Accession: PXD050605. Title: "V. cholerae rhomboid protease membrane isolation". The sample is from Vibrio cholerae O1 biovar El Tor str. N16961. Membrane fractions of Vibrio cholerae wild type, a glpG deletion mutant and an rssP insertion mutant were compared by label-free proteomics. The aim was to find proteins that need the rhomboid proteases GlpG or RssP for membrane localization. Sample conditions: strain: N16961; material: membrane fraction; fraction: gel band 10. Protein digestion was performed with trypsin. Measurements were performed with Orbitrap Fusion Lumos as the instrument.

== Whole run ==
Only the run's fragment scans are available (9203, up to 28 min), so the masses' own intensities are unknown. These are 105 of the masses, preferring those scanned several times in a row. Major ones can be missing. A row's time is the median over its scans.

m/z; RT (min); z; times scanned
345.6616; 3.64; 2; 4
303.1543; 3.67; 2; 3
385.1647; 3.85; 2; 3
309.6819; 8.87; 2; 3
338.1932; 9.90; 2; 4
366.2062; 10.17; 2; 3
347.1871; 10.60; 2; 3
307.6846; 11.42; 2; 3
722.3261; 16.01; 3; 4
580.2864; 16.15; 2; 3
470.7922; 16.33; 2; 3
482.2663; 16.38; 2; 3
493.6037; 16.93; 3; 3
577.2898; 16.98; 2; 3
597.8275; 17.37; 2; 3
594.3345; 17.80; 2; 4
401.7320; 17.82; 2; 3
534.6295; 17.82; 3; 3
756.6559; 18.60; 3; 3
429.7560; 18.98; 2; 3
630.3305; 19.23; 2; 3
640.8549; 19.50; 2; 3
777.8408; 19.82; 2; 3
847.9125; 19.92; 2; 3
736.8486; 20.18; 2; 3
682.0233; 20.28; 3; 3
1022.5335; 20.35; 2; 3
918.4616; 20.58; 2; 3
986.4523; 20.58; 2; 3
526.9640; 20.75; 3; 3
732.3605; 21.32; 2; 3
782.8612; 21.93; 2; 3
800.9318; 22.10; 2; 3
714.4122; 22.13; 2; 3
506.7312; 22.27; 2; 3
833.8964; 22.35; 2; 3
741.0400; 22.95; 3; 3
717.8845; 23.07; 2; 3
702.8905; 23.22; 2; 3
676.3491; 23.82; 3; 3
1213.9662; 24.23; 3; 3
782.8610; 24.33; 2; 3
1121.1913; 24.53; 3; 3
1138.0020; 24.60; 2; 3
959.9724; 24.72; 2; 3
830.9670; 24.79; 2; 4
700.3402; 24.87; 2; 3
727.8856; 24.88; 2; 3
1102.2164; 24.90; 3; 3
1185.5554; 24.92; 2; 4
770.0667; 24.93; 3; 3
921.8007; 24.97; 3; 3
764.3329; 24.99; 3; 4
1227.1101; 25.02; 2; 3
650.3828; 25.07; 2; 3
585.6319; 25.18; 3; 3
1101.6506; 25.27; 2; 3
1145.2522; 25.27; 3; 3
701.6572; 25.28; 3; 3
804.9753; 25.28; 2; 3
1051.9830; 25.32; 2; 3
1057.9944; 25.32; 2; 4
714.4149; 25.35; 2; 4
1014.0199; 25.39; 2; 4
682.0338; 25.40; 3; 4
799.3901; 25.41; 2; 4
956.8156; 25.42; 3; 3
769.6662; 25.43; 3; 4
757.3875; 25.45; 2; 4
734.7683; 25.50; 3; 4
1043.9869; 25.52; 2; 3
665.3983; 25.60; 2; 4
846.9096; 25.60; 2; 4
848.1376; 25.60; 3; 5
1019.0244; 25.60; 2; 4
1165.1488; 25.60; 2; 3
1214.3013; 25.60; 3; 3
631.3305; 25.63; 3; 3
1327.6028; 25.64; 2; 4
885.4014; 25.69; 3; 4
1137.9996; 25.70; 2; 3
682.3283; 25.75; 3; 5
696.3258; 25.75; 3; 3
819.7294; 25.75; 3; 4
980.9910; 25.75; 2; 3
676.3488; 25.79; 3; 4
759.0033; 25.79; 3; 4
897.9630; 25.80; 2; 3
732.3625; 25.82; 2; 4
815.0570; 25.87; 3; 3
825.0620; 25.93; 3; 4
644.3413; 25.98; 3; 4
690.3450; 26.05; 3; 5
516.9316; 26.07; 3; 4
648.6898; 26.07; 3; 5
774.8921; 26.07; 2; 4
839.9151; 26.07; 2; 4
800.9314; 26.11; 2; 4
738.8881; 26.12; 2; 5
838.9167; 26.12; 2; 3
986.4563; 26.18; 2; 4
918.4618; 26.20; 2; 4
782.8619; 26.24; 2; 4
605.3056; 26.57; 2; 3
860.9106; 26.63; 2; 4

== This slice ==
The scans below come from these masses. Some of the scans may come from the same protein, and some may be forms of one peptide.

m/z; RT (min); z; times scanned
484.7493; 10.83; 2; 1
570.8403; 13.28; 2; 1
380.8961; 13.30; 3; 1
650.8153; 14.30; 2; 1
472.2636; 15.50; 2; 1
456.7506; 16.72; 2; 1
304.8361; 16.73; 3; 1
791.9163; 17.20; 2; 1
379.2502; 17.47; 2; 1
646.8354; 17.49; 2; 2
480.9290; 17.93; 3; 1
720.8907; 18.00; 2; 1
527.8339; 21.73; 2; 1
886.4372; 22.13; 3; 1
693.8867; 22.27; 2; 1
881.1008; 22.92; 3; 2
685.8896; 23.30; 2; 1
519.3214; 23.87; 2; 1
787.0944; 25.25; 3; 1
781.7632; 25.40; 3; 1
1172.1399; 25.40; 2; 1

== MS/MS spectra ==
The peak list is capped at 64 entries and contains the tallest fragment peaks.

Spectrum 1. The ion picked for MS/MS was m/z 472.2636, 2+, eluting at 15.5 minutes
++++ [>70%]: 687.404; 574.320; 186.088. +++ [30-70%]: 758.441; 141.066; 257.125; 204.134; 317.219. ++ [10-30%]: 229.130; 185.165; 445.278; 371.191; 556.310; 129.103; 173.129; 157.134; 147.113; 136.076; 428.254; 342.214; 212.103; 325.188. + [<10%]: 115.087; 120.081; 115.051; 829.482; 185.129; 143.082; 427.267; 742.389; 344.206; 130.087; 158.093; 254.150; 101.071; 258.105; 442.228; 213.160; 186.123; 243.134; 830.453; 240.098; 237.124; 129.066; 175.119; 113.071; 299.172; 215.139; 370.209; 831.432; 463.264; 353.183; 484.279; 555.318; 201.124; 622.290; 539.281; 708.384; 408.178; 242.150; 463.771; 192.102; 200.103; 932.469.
Peak annotations:
y1	147.113
y2	204.134
y3	317.219
y4	445.278
y5	574.320
y6	687.404
y6(2+)	344.206
y7	758.441
y8	829.482
b2	115.051
b3	186.088
b4	257.125
b5	370.209
y1-H2O	129.103
y1-NH3	130.087
y2-H2O	186.123
y4-H2O	427.267
y4-NH3	428.254
y5-H2O	556.310
a3	158.093
a4	229.130
a5	342.214
precursor-H2O(2+)	463.264
AA-CO internal	115.087
GA internal	129.066
AA internal	143.082
AL-CO internal	157.134
AL internal	185.129
GAA internal	200.103
LE-CO internal	215.139
QL internal	242.150
LE internal	243.134
QLG internal	299.172
LEQ-H2O internal	353.183
LEQ internal	371.191
ALEQ internal	442.228
LEQL internal	484.279
imm. Q	101.071
Proposed sequence: GGAALEQLGK (confident, 99%)
Source protein: P-type Zn(2+) transporter (VC_1033, Q9KT72)

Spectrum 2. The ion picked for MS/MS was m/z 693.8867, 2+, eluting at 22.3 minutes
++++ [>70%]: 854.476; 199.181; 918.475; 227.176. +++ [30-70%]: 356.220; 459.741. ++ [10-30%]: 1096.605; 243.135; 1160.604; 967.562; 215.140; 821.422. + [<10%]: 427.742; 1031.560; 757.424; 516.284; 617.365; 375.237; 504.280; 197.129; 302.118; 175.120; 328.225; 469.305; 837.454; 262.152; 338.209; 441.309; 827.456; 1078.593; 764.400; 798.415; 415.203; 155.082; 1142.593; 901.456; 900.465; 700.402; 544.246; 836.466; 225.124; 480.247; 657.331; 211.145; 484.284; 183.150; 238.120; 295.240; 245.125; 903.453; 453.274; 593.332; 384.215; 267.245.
Peak annotations:
y1	175.120
y2	262.152
y3	375.237
y4	504.280
y5	617.365
y6	764.400
y7	821.422
y8	918.475
y8(2+)	459.741
y9	1031.560
y9(2+)	516.284
y10	1160.604
b2	227.176
b3	356.220
b4	469.305
y2-NH3	245.125
y6-CH4SO	700.402
y7-CH4SO	757.424
y8-CH4SO	854.476
y8-H2O	900.465
y8-NH3	901.456
y8-CH4SO(2+)	427.742
y9-CH4SO	967.562
y9-CH4SO(2+)	484.284
y10-CH4SO	1096.605
y10-H2O	1142.593
b3-H2O	338.209
a2	199.181
a3	328.225
a4	441.309
PG internal	155.082
LP-CO internal	183.150
LP internal	211.145
IE-CO internal	215.140
IE-H2O internal	225.124
IE internal	243.135
PGM[+15.9949] internal	302.118
LPGM[+15.9949] internal	415.203
IELP internal	453.274
PGM[+15.9949]IE internal	544.246
PGM[+15.9949]IEL internal	657.331
Proposed sequence: LIELPGM[+15.9949]IELSR (confident, 99%)
Source protein: P-type Zn(2+) transporter (VC_1033, Q9KT72)

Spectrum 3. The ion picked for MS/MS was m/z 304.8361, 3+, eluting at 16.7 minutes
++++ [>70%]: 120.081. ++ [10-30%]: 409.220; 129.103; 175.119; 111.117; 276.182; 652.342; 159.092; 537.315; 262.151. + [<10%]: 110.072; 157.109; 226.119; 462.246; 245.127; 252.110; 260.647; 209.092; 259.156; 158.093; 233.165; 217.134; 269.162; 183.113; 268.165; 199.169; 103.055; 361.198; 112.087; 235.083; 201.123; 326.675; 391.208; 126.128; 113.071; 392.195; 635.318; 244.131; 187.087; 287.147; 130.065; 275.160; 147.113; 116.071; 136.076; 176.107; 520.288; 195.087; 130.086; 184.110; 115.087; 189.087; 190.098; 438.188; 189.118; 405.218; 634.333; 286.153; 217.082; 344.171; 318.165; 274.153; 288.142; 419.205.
Peak annotations:
y1	175.119
y2	262.151
y3	409.220
y4	537.315
y4(2+)	269.162
y5	652.342
y5(2+)	326.675
y1-H2O	157.109
y1-NH3	158.093
y2-NH3	245.127
y3-H2O	391.208
y3-NH3	392.195
y4-NH3	520.288
y4-NH3(2+)	260.647
y5-NH3	635.318
y5-NH3(2+)	318.165
b4-NH3(2+)	244.131
a2	233.165
imm. R-NH3	112.087
imm. F	120.081
Proposed sequence: FLDKFSR (confident, 99%)
Source protein: P-type Zn(2+) transporter (VC_1033, Q9KT72)

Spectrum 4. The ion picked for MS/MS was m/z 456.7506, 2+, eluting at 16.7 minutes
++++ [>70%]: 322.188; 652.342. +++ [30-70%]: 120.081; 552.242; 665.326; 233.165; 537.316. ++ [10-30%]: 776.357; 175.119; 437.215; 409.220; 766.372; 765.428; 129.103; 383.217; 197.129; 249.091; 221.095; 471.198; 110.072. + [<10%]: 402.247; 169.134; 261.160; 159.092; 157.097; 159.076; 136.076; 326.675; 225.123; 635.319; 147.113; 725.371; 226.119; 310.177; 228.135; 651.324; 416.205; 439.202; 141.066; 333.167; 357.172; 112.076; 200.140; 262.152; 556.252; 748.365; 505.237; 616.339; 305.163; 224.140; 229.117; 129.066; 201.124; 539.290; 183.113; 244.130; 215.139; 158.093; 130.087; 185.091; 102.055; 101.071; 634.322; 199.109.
Same neutral mass as scan 3, in a different charge state and at about the same time. Recurring here: that scan's y1, y2, y3, y4, y5 and y5(2+).
Peak annotations:
y1	175.119
y2	262.152
y3	409.220
y4	537.316
y5	652.342
y5(2+)	326.675
y6	765.428
y6(2+)	383.217
b2	261.160
y1-NH3	158.093
y5-NH3	635.319
b4-NH3(2+)	244.130
b5-NH3	634.322
a2	233.165
imm. F	120.081
Proposed sequence: FLDKFSR (confident, 99%)
Source protein: P-type Zn(2+) transporter (VC_1033, Q9KT72)

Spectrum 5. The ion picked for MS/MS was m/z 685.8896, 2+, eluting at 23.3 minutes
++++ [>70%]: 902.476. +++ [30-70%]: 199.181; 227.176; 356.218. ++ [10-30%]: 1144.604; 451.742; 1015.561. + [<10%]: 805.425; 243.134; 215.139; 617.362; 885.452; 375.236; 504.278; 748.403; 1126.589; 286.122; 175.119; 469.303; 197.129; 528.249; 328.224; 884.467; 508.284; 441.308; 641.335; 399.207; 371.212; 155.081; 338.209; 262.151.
Relative to scan 2, this peptide measures about 15.99 Da lighter. Recurring here: scan 2's b2, b3, b4, y1, y2, y3, y4 and y5. Moved by the same mass, divided by the ion's charge: that scan's y6 to 748.403, y7 to 805.425, y8 to 902.476, y8(2+) to 451.742, y9 to 1015.561.
Peak annotations:
y1	175.119
y2	262.151
y3	375.236
y4	504.278
y5	617.362
y6	748.403
y7	805.425
y8	902.476
y8(2+)	451.742
y9	1015.561
y9(2+)	508.284
y10	1144.604
b2	227.176
b3	356.218
b4	469.303
y8-H2O	884.467
y8-NH3	885.452
y10-H2O	1126.589
b3-H2O	338.209
a2	199.181
a3	328.224
a4	441.308
PG internal	155.081
IE-CO internal	215.139
IE internal	243.134
PGM internal	286.122
LPGM internal	399.207
PGMIE internal	528.249
PGMIEL internal	641.335
Proposed sequence: LIELPGMIELSR (confident, 99%)
Source protein: P-type Zn(2+) transporter (VC_1033, Q9KT72)

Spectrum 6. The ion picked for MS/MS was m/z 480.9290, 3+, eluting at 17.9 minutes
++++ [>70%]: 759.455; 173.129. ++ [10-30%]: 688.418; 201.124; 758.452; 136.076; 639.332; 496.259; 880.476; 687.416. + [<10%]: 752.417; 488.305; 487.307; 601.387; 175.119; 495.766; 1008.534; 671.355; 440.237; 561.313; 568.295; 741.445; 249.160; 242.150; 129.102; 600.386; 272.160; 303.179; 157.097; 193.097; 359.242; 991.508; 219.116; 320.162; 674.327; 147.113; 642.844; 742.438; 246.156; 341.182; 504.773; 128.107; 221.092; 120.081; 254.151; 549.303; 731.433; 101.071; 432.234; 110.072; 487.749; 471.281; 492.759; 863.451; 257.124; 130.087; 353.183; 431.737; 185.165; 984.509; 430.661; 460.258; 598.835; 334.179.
Peak annotations:
y1	175.119
y2	303.179
y3	440.237
y4	568.295
y5	639.332
y6	752.417
y7	880.476
y8	1008.534
y8(2+)	504.773
y10(2+)	642.844
y11(2+)	671.355
b2	157.097
b3	320.162
y7-NH3	863.451
y8-NH3	991.508
y8-NH3(2+)	496.259
b9-NH3	984.509
a2	129.102
GYI internal	334.179
imm. Q	101.071
imm. H	110.072
imm. Y	136.076
Proposed sequence: VGYIQQLAQHQR (confident, 99%)
Source protein: P-type Zn(2+) transporter (VC_1033, Q9KT72)
Likely interfering peptide: SIASIQLAR, charge 2, m/z 479.79; its peaks: b2 201.124, y2 246.156, b3 272.160, y3 359.242, y5 600.386, y6 687.416, y7 758.452

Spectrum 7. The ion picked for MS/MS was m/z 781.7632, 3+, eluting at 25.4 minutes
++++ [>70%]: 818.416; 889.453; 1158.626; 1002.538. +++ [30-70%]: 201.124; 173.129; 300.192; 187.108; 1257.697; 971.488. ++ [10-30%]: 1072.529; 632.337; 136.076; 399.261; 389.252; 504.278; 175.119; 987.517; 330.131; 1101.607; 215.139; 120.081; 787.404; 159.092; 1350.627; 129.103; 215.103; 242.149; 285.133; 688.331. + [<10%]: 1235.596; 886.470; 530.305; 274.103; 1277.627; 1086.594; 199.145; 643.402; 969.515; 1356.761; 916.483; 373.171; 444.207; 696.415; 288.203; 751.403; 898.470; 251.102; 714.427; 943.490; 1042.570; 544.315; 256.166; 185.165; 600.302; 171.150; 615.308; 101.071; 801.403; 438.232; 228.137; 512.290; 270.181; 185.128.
Peak annotations:
y1	175.119
y2	288.203
y3	389.252
y4	504.278
y5	632.337
y6	818.416
y7	889.453
y8	1002.538
y9	1101.607
y10	1158.626
y11	1257.697
y12	1356.761
b2	201.124
b3	300.192
b4	399.261
b5	530.305
b7	714.427
b9	916.483
b10	987.517
b11	1086.594
y5-NH3	615.308
b5-H2O	512.290
b7-H2O	696.415
b9-H2O	898.470
b10-H2O	969.515
a2	173.129
VV-CO internal	171.150
LA internal	185.128
VV internal	199.145
TL internal	215.139
VVG internal	256.166
AVV internal	270.181
ASD internal	274.103
SDAV internal	373.171
imm. Q	101.071
imm. W	159.092
Proposed sequence: TVVVMLASDAVVGVIAWQDTLR (confident, 99%)
Source protein: P-type Zn(2+) transporter (VC_1033, Q9KT72)

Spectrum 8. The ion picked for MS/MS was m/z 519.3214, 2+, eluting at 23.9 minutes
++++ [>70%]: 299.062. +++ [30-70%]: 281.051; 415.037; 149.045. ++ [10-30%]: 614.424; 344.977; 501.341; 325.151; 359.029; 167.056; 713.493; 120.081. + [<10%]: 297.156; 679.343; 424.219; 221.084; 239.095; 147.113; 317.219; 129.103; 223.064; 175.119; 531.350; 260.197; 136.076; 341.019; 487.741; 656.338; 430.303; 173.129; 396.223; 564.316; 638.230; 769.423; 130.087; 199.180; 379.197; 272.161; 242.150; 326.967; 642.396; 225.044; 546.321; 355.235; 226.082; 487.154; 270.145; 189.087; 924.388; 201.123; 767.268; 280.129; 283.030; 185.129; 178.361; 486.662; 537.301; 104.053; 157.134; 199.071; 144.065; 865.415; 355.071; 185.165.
Peak annotations:
y1	147.113
y2	260.197
y3	317.219
y4	430.303
y5	501.341
y6	614.424
y7	713.493
b2	226.082
b3	325.151
b4	424.219
b5	537.301
y1-H2O	129.103
y1-NH3	130.087
a3	297.156
a4	396.223
ALG internal	242.150
LALG internal	355.235
Proposed sequence: [-17.0265]-QNVVLALGLK (confident, 99%)
Source protein: P-type Zn(2+) transporter (VC_1033, Q9KT72)

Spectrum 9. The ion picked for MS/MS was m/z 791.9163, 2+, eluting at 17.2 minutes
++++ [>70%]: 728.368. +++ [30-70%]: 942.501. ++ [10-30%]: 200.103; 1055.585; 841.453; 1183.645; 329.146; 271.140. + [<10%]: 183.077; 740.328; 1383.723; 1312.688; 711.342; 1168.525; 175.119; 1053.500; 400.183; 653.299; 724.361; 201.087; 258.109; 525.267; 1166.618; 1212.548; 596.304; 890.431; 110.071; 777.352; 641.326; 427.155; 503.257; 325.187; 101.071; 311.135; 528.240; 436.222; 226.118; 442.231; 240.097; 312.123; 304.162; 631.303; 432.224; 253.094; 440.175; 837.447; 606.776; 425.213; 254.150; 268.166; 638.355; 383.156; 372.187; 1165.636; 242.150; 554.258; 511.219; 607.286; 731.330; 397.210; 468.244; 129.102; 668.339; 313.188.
Peak annotations:
y1	175.119
y2	304.162
y3	432.224
y4	503.257
y6	728.368
y7	841.453
y8	942.501
y9	1055.585
y10	1183.645
y11	1312.688
y12	1383.723
b2	200.103
b3	271.140
b4	400.183
b5	528.240
b6	641.326
y6-NH3	711.342
y10-H2O	1165.636
y10-NH3	1166.618
b2-NH3	183.077
b4-NH3	383.156
b5-NH3	511.219
b7-H2O	724.361
b8-H2O	837.447
a4	372.187
AE internal	201.087
PQ internal	226.118
EQ-H2O internal	240.097
QL internal	242.150
EQ internal	258.109
QAE-H2O internal	311.135
QAE internal	329.146
PQAQ internal	425.213
AEQL internal	442.231
PQAQE internal	554.258
imm. Q	101.071
Proposed sequence: AQAEQLTIPQAQER (confident, 99%)
Source protein: P-type Zn(2+) transporter (VC_1033, Q9KT72)

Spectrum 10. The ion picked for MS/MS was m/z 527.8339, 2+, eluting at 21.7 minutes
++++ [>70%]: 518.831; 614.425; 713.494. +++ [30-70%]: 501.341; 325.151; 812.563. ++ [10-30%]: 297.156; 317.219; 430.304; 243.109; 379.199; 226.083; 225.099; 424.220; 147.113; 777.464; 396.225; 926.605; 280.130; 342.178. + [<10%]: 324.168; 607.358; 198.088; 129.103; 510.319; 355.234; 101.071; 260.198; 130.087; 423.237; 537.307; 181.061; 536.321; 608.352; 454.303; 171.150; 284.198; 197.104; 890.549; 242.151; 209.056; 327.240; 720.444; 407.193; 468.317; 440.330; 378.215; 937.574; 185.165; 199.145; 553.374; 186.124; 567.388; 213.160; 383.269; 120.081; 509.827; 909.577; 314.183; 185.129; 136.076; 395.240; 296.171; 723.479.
Relative to scan 8, the neutral mass is about 17.02 Da heavier. Shared peaks include that scan's y1, y2, y3, y4, y5, y6 and y7. Shifted by that mass: that scan's b2 to 243.109, b3 to 342.178.
Peak annotations:
y1	147.113
y2	260.198
y3	317.219
y4	430.304
y5	501.341
y6	614.425
y7	713.494
y8	812.563
y9	926.605
b2	243.109
b3	342.178
y1-H2O	129.103
y1-NH3	130.087
y9-NH3	909.577
b2-H2O	225.099
b2-NH3	226.083
b3-H2O	324.168
b3-NH3	325.151
b4-H2O	423.237
b4-NH3	424.220
b5-H2O	536.321
b5-NH3	537.307
b6-H2O	607.358
b7-H2O	720.444
b8-H2O	777.464
b9-H2O	890.549
a1	101.071
a3	314.183
precursor-H2O(2+)	518.831
VV-CO internal	171.150
LA internal	185.129
VL-CO internal	185.165
VV internal	199.145
VL internal	213.160
ALG internal	242.151
VLA internal	284.198
LALG internal	355.234
VVLA internal	383.269
Proposed sequence: QNVVLALGLK (confident, 99%)
Source protein: P-type Zn(2+) transporter (VC_1033, Q9KT72)

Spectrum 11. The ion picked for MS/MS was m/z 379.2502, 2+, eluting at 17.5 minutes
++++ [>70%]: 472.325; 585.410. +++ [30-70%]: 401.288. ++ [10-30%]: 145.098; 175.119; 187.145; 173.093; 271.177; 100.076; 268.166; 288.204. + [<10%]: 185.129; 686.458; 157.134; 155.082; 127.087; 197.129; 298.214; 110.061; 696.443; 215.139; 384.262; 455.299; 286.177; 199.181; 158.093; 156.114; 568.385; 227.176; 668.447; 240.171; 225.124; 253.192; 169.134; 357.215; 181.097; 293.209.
Peak annotations:
y1	175.119
y2	288.204
y3	401.288
y4	472.325
y5	585.410
y5(2+)	293.209
y6	686.458
b2	173.093
b3	286.177
b4	357.215
y1-NH3	158.093
y2-NH3	271.177
y3-NH3	384.262
y4-NH3	455.299
y5-NH3	568.385
y6-H2O	668.447
b2-H2O	155.082
b3-H2O	268.166
a2	145.098
LA-CO internal	157.134
LA internal	185.129
TL-CO internal	187.145
TL-H2O internal	197.129
II-CO internal	199.181
TL internal	215.139
II internal	227.176
LAI internal	298.214
Proposed sequence: ATLAIIR (confident, 99%)
Source protein: P-type Zn(2+) transporter (VC_1033, Q9KT72)

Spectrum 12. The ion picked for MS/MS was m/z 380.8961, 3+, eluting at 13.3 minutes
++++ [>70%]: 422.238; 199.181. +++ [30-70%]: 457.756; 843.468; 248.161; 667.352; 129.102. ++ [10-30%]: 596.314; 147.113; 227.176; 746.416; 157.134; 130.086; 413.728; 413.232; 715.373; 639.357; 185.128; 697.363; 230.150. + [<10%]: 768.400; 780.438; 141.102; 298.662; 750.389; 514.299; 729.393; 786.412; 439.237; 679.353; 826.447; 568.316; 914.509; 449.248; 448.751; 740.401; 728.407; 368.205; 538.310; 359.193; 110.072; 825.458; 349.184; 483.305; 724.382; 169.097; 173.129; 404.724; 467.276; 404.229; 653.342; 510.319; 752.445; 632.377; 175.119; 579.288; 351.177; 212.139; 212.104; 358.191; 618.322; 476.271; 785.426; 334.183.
Peak annotations:
y1	147.113
y2	248.161
y4	476.271
y5	632.377
y6	746.416
y7	843.468
y7(2+)	422.238
y8	914.509
y8(2+)	457.756
y9(2+)	514.299
b2	227.176
y1-H2O	129.102
y1-NH3	130.086
y2-H2O	230.150
y3-H2O	359.193
y6-H2O	728.407
y6-NH3	729.393
y7-H2O	825.458
y7-NH3	826.447
y7-H2O(2+)	413.232
y7-NH3(2+)	413.728
y8-H2O(2+)	448.751
y8-NH3(2+)	449.248
a2	199.181
AP-CO internal	141.102
LA-CO internal	157.134
AP internal	169.097
LA internal	185.128
PN internal	212.104
PNR internal	368.205
PNRV internal	467.276
PNRVE internal	596.314
PNRVET internal	697.363
Proposed sequence: LLAPNRVETK (confident, 99%)
Source protein: P-type Zn(2+) transporter (VC_1033, Q9KT72)

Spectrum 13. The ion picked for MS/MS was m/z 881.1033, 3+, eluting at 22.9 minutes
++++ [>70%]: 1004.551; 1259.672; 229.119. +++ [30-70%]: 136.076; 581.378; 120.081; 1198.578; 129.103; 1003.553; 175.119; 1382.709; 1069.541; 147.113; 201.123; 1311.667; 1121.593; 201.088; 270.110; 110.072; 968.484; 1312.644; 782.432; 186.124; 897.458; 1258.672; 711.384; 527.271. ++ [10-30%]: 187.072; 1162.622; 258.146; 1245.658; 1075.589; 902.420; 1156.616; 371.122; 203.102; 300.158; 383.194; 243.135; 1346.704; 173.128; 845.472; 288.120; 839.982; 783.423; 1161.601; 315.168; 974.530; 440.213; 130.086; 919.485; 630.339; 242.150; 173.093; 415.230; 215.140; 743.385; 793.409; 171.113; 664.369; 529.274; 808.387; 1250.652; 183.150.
Peak annotations:
y1	175.119
y4	527.271
y6	711.384
y7	782.432
y8	897.458
y9	968.484
y10	1069.541
y11	1198.578
y12	1311.667
y13	1382.709
b2	201.088
b3	288.120
b3-H2O	270.110
b4-H2O	383.194
b5-H2O	440.213
a2	173.093
GIA internal	242.150
SIG internal	258.146
imm. H	110.072
Proposed sequence: EASIGIAMGGGTDVALETADAALTHNR (probable, 90%)
Source protein: P-type Zn(2+) transporter (VC_1033, Q9KT72)

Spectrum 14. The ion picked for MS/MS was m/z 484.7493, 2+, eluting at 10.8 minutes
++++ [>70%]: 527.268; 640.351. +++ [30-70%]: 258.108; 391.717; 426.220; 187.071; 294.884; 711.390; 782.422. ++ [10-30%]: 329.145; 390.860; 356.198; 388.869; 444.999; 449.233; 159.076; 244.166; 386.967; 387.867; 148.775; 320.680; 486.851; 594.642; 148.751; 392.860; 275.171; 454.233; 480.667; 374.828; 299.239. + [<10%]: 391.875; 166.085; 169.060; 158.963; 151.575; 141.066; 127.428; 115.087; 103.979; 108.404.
Relative to scan 13, the neutral mass is about 1672.80 Da lighter. Shared peaks include that scan's y4, y6 and y7.
Peak annotations:
y3	426.220
y4	527.268
y5	640.351
y5(2+)	320.680
y6	711.390
y6(2+)	356.198
y7	782.422
y7(2+)	391.717
y8(2+)	449.233
b2	187.071
b3	258.108
b4	329.145
b2-H2O	169.060
a2	159.076
Proposed sequence: ADAALTHNR (confident, 99%)
Source protein: P-type Zn(2+) transporter (VC_1033, Q9KT72)

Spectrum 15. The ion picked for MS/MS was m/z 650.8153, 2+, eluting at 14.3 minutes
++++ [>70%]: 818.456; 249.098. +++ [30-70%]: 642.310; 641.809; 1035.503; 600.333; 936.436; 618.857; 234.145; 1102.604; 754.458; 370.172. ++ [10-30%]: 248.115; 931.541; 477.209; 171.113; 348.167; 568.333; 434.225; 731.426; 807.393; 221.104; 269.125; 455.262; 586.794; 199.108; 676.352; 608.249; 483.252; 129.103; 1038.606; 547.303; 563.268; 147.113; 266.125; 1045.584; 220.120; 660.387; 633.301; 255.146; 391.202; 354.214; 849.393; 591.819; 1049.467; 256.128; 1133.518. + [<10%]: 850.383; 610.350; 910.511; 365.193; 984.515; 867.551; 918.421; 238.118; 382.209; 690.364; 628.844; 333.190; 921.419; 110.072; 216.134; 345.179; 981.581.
Peak annotations:
y1	147.113
y2	234.145
y4	434.225
y5	563.268
y6	676.352
y7	807.393
y8	936.436
y9	1035.503
b2	266.125
b3	365.193
y1-H2O	129.103
y2-H2O	216.134
y3-H2O	345.179
y8-H2O	918.421
b2-H2O	248.115
b2-NH3	249.098
b3-NH3	348.167
b4-NH3	477.209
b5-NH3	608.249
b7-H2O	849.393
b7-NH3	850.383
b8-NH3	921.419
b9-H2O	1049.467
precursor-H2O(2+)	641.809
imm. H	110.072
precursor-H2O(2+) 13C	642.310
Proposed sequence: QHVEMLEAESK (confident, 99%)
Source protein: P-type Zn(2+) transporter (VC_1033, Q9KT72)
Likely interfering peptide: TPGNISAIRPM[+15.9949]K, charge 2, m/z 650.86; its peaks: b2 199.108, b3 256.128, b4 370.172, y3 391.202, y4 547.303, y5 660.387, y6 731.426, y7 818.456, b9 910.511, y8 931.541, y9 1045.584, y10 1102.604

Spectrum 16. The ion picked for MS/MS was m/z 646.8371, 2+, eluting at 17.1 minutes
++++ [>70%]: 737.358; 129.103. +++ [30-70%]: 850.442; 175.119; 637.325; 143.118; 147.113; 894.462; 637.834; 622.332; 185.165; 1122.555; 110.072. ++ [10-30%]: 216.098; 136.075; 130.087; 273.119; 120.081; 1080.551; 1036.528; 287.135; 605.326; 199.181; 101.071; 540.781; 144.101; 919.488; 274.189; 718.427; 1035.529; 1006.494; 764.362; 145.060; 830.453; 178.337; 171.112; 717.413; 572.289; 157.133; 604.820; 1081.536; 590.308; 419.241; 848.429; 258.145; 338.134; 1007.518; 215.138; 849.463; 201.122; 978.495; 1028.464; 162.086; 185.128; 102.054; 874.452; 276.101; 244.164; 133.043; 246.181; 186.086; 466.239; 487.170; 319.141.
Peak annotations:
y1	175.119
y3	466.239
y5	622.332
y6	737.358
y7	850.442
y8	978.495
y9	1035.529
y10	1122.555
b2	171.112
b3	258.145
a2	143.118
precursor-H2O(2+)	637.834
SGQ internal	273.119
imm. Q	101.071
imm. Y	136.075
y9 13C	1036.528
Proposed sequence: GISGQIDGVQYR (probable, 90%)
Source protein: P-type Zn(2+) transporter (VC_1033, Q9KT72)

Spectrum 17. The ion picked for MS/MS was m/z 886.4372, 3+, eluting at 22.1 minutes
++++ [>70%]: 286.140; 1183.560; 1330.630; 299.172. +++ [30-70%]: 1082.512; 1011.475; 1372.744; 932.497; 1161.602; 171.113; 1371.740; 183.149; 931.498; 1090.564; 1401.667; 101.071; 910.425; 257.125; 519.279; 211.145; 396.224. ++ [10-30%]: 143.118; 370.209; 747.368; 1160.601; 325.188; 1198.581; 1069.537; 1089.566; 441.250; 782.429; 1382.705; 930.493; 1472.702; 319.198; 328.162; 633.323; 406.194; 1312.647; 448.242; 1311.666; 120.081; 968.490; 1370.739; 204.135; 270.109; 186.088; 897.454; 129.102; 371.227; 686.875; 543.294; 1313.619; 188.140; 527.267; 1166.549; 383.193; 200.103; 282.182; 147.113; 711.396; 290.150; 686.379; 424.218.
Against scan 13, the neutral mass is about 16.00 Da heavier. The peaks in common include scan 13's y6, y7, y8, y9, y10, y11, y12 and y13.
Peak annotations:
y4	527.267
y6	711.396
y7	782.429
y8	897.454
y9	968.490
y10	1069.537
y11	1198.581
y12	1311.666
y13	1382.705
b3-H2O	270.109
b4-H2O	383.193
Proposed sequence: EASIGIAM[+15.9949]GGGTDVALETADAALTHNR (probable, 90%)
Source protein: P-type Zn(2+) transporter (VC_1033, Q9KT72)
Likely interfering peptide: LGQAAFTATYNNAETAK, charge 2, m/z 885.94; its peaks: y1 147.113, b2 171.113, b3 299.172, y3 319.198, b4 370.209, y4 448.242, y5 519.279, y6 633.323, y7 747.368, y8 910.425, y9 1011.475, y10 1082.512, y11 1183.560, y12 1330.630, y13 1401.667, y14 1472.702

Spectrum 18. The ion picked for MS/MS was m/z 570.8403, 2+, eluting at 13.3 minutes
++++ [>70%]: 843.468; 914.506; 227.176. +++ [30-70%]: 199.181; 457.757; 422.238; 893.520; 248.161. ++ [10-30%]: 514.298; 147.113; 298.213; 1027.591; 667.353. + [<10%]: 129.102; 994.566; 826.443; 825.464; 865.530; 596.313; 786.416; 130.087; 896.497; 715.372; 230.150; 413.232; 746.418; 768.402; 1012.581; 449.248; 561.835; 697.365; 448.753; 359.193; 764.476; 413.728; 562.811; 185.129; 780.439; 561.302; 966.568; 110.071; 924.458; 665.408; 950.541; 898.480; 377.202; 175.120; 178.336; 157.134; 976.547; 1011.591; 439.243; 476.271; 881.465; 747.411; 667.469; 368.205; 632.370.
The same neutral mass as scan 12, in a different charge state and at about the same time. The peaks in common include that scan's y4, y5, y6, y7, y7(2+), y8, y8(2+) and y9(2+).
Peak annotations:
y1	147.113
y2	248.161
y3	377.202
y4	476.271
y5	632.370
y6	746.418
y7	843.468
y7(2+)	422.238
y8	914.506
y8(2+)	457.757
y9	1027.591
y9(2+)	514.298
b2	227.176
b3	298.213
b6	665.408
b7	764.476
b8	893.520
b9	994.566
y1-H2O	129.102
y1-NH3	130.087
y2-H2O	230.150
y3-H2O	359.193
y7-H2O	825.464
y7-NH3	826.443
y7-H2O(2+)	413.232
y7-NH3(2+)	413.728
y8-H2O	896.497
y8-H2O(2+)	448.753
y8-NH3(2+)	449.248
a2	199.181
a8	865.530
a9	966.568
precursor-H2O(2+)	561.835
LA-CO internal	157.134
LA internal	185.129
PNR internal	368.205
APNR internal	439.243
PNRVE internal	596.313
PNRVET internal	697.365
Proposed sequence: LLAPNRVETK (confident, 99%)
Source protein: P-type Zn(2+) transporter (VC_1033, Q9KT72)

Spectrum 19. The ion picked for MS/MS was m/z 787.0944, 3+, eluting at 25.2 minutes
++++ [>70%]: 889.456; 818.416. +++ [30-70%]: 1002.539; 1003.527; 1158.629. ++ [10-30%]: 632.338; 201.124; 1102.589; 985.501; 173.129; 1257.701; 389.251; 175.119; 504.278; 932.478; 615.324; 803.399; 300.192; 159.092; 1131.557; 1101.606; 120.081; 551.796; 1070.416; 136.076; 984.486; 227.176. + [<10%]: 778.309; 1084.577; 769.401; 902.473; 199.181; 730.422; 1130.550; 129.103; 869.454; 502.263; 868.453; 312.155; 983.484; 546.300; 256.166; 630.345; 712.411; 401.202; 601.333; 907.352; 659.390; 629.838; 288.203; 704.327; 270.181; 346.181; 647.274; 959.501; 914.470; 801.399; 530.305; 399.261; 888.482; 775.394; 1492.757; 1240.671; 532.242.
Against scan 7, this peptide measures about 15.99 Da heavier. Recurring here: that scan's y4, y5, y6, y7, y8, y9, y10 and y11. Shifted by that mass: scan 7's b5 to 546.300, b7 to 730.422, b9 to 932.478, b11 to 1102.589.
Peak annotations:
y1	175.119
y2	288.203
y3	389.251
y4	504.278
y5	632.338
y6	818.416
y7	889.456
y8	1002.539
y9	1101.606
y10	1158.629
y11	1257.701
b2	201.124
b3	300.192
b4	399.261
b5	546.300
b7	730.422
b9	932.478
b11	1102.589
y6-NH3(2+)	401.202
b7-H2O	712.411
b9-H2O	914.470
b10-H2O	985.501
b11-H2O	1084.577
b13-H2O	1240.671
a2	173.129
VVG internal	256.166
AVV internal	270.181
VVM[+15.9949] internal	346.181
imm. W	159.092
Proposed sequence: TVVVM[+15.9949]LASDAVVGVIAWQDTLR (confident, 99%)
Source protein: P-type Zn(2+) transporter (VC_1033, Q9KT72)

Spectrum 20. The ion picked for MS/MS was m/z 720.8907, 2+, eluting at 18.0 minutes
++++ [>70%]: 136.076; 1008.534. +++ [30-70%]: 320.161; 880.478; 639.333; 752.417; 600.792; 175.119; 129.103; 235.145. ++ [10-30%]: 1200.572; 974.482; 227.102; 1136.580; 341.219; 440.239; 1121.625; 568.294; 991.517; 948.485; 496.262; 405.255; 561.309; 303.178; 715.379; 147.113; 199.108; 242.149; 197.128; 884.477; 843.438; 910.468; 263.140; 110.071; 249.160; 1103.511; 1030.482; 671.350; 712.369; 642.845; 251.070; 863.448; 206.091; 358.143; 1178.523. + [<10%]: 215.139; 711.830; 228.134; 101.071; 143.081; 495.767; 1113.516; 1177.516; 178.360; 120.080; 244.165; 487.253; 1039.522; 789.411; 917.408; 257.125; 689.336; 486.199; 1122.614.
Same neutral mass as scan 6, at another charge and at about the same time. The peaks in common include scan 6's y3, y4, y5, y6, y7, y8, y10(2+) and y11(2+).
Peak annotations:
y1	175.119
y2	303.178
y3	440.239
y4	568.294
y5	639.333
y6	752.417
y7	880.478
y8	1008.534
y9	1121.625
y10(2+)	642.845
y11(2+)	671.350
b3	320.161
b5	561.309
y7-NH3	863.448
y8-NH3	991.517
y8-NH3(2+)	496.262
a2	129.103
precursor-NH3(2+)	712.369
IQ internal	242.149
QQ internal	257.125
imm. Q	101.071
imm. H	110.071
imm. Y	136.076
Proposed sequence: VGYIQQLAQHQR (confident, 99%)
Source protein: P-type Zn(2+) transporter (VC_1033, Q9KT72)

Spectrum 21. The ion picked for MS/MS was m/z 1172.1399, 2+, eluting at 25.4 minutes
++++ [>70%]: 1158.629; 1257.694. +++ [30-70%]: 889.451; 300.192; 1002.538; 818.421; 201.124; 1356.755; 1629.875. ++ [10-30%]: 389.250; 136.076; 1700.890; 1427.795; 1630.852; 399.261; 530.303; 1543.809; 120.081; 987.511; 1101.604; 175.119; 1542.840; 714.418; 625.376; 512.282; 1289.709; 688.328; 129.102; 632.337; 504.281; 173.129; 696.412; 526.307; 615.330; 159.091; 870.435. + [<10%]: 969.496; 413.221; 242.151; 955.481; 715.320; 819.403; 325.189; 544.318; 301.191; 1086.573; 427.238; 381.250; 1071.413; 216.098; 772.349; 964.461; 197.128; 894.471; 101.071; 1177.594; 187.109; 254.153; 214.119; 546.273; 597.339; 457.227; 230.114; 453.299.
Same neutral mass as scan 7, at another charge and at about the same time. The peaks in common include scan 7's y5, y6, y7, y8, y9, y10, y11 and y12.
Peak annotations:
y1	175.119
y3	389.250
y4	504.281
y5	632.337
y6	818.421
y7	889.451
y8	1002.538
y9	1101.604
y10	1158.629
y11	1257.694
y12	1356.755
y13	1427.795
y14	1542.840
y15	1629.875
y16	1700.890
b2	201.124
b3	300.192
b4	399.261
b5	530.303
b7	714.418
b10	987.511
b11	1086.573
b4-H2O	381.250
b5-H2O	512.282
b6-H2O	625.376
b7-H2O	696.412
b10-H2O	969.496
a2	173.129
imm. Q	101.071
imm. W	159.091
Proposed sequence: TVVVMLASDAVVGVIAWQDTLR (confident, 99%)
Source protein: P-type Zn(2+) transporter (VC_1033, Q9KT72)

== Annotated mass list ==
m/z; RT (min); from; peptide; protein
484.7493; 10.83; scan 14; ADAALTHNR; P-type Zn(2+) transporter (Q9KT72)
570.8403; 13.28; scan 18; LLAPNRVETK; P-type Zn(2+) transporter (Q9KT72)
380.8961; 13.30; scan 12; LLAPNRVETK; P-type Zn(2+) transporter (Q9KT72)
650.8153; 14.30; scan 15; QHVEMLEAESK; P-type Zn(2+) transporter (Q9KT72)
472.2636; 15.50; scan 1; GGAALEQLGK; P-type Zn(2+) transporter (Q9KT72)
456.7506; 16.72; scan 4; FLDKFSR; P-type Zn(2+) transporter (Q9KT72)
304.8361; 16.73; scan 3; FLDKFSR; P-type Zn(2+) transporter (Q9KT72)
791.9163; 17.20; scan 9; AQAEQLTIPQAQER; P-type Zn(2+) transporter (Q9KT72)
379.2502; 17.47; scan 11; ATLAIIR; P-type Zn(2+) transporter (Q9KT72)
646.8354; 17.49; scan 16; GISGQIDGVQYR; P-type Zn(2+) transporter (Q9KT72)
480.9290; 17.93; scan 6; VGYIQQLAQHQR; P-type Zn(2+) transporter (Q9KT72)
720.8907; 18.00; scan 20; VGYIQQLAQHQR; P-type Zn(2+) transporter (Q9KT72)
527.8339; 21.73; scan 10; QNVVLALGLK; P-type Zn(2+) transporter (Q9KT72)
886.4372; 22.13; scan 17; EASIGIAM[+15.9949]GGGTDVALETADAALTHNR; P-type Zn(2+) transporter (Q9KT72)
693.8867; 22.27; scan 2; LIELPGM[+15.9949]IELSR; P-type Zn(2+) transporter (Q9KT72)
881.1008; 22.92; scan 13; EASIGIAMGGGTDVALETADAALTHNR; P-type Zn(2+) transporter (Q9KT72)
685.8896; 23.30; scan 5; LIELPGMIELSR; P-type Zn(2+) transporter (Q9KT72)
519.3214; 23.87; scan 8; [-17.0265]-QNVVLALGLK; P-type Zn(2+) transporter (Q9KT72)
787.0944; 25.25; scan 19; TVVVM[+15.9949]LASDAVVGVIAWQDTLR; P-type Zn(2+) transporter (Q9KT72)
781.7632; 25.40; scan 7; TVVVMLASDAVVGVIAWQDTLR; P-type Zn(2+) transporter (Q9KT72)
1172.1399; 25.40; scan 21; TVVVMLASDAVVGVIAWQDTLR; P-type Zn(2+) transporter (Q9KT72)

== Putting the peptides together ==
- Scans 1, 2, 3, 4, 5, 6, 7, 8, 9, 10, 11, 12, 13, 14, 15, 16, 17, 18, 19, 20 and 21: 13 peptides of P-type Zn(2+) transporter (VC_1033, Q9KT72). These scans cover residues 374-380, 448-457, 513-526, 533-554, 561-593, 642-653 and 669-724 of its 768 residues.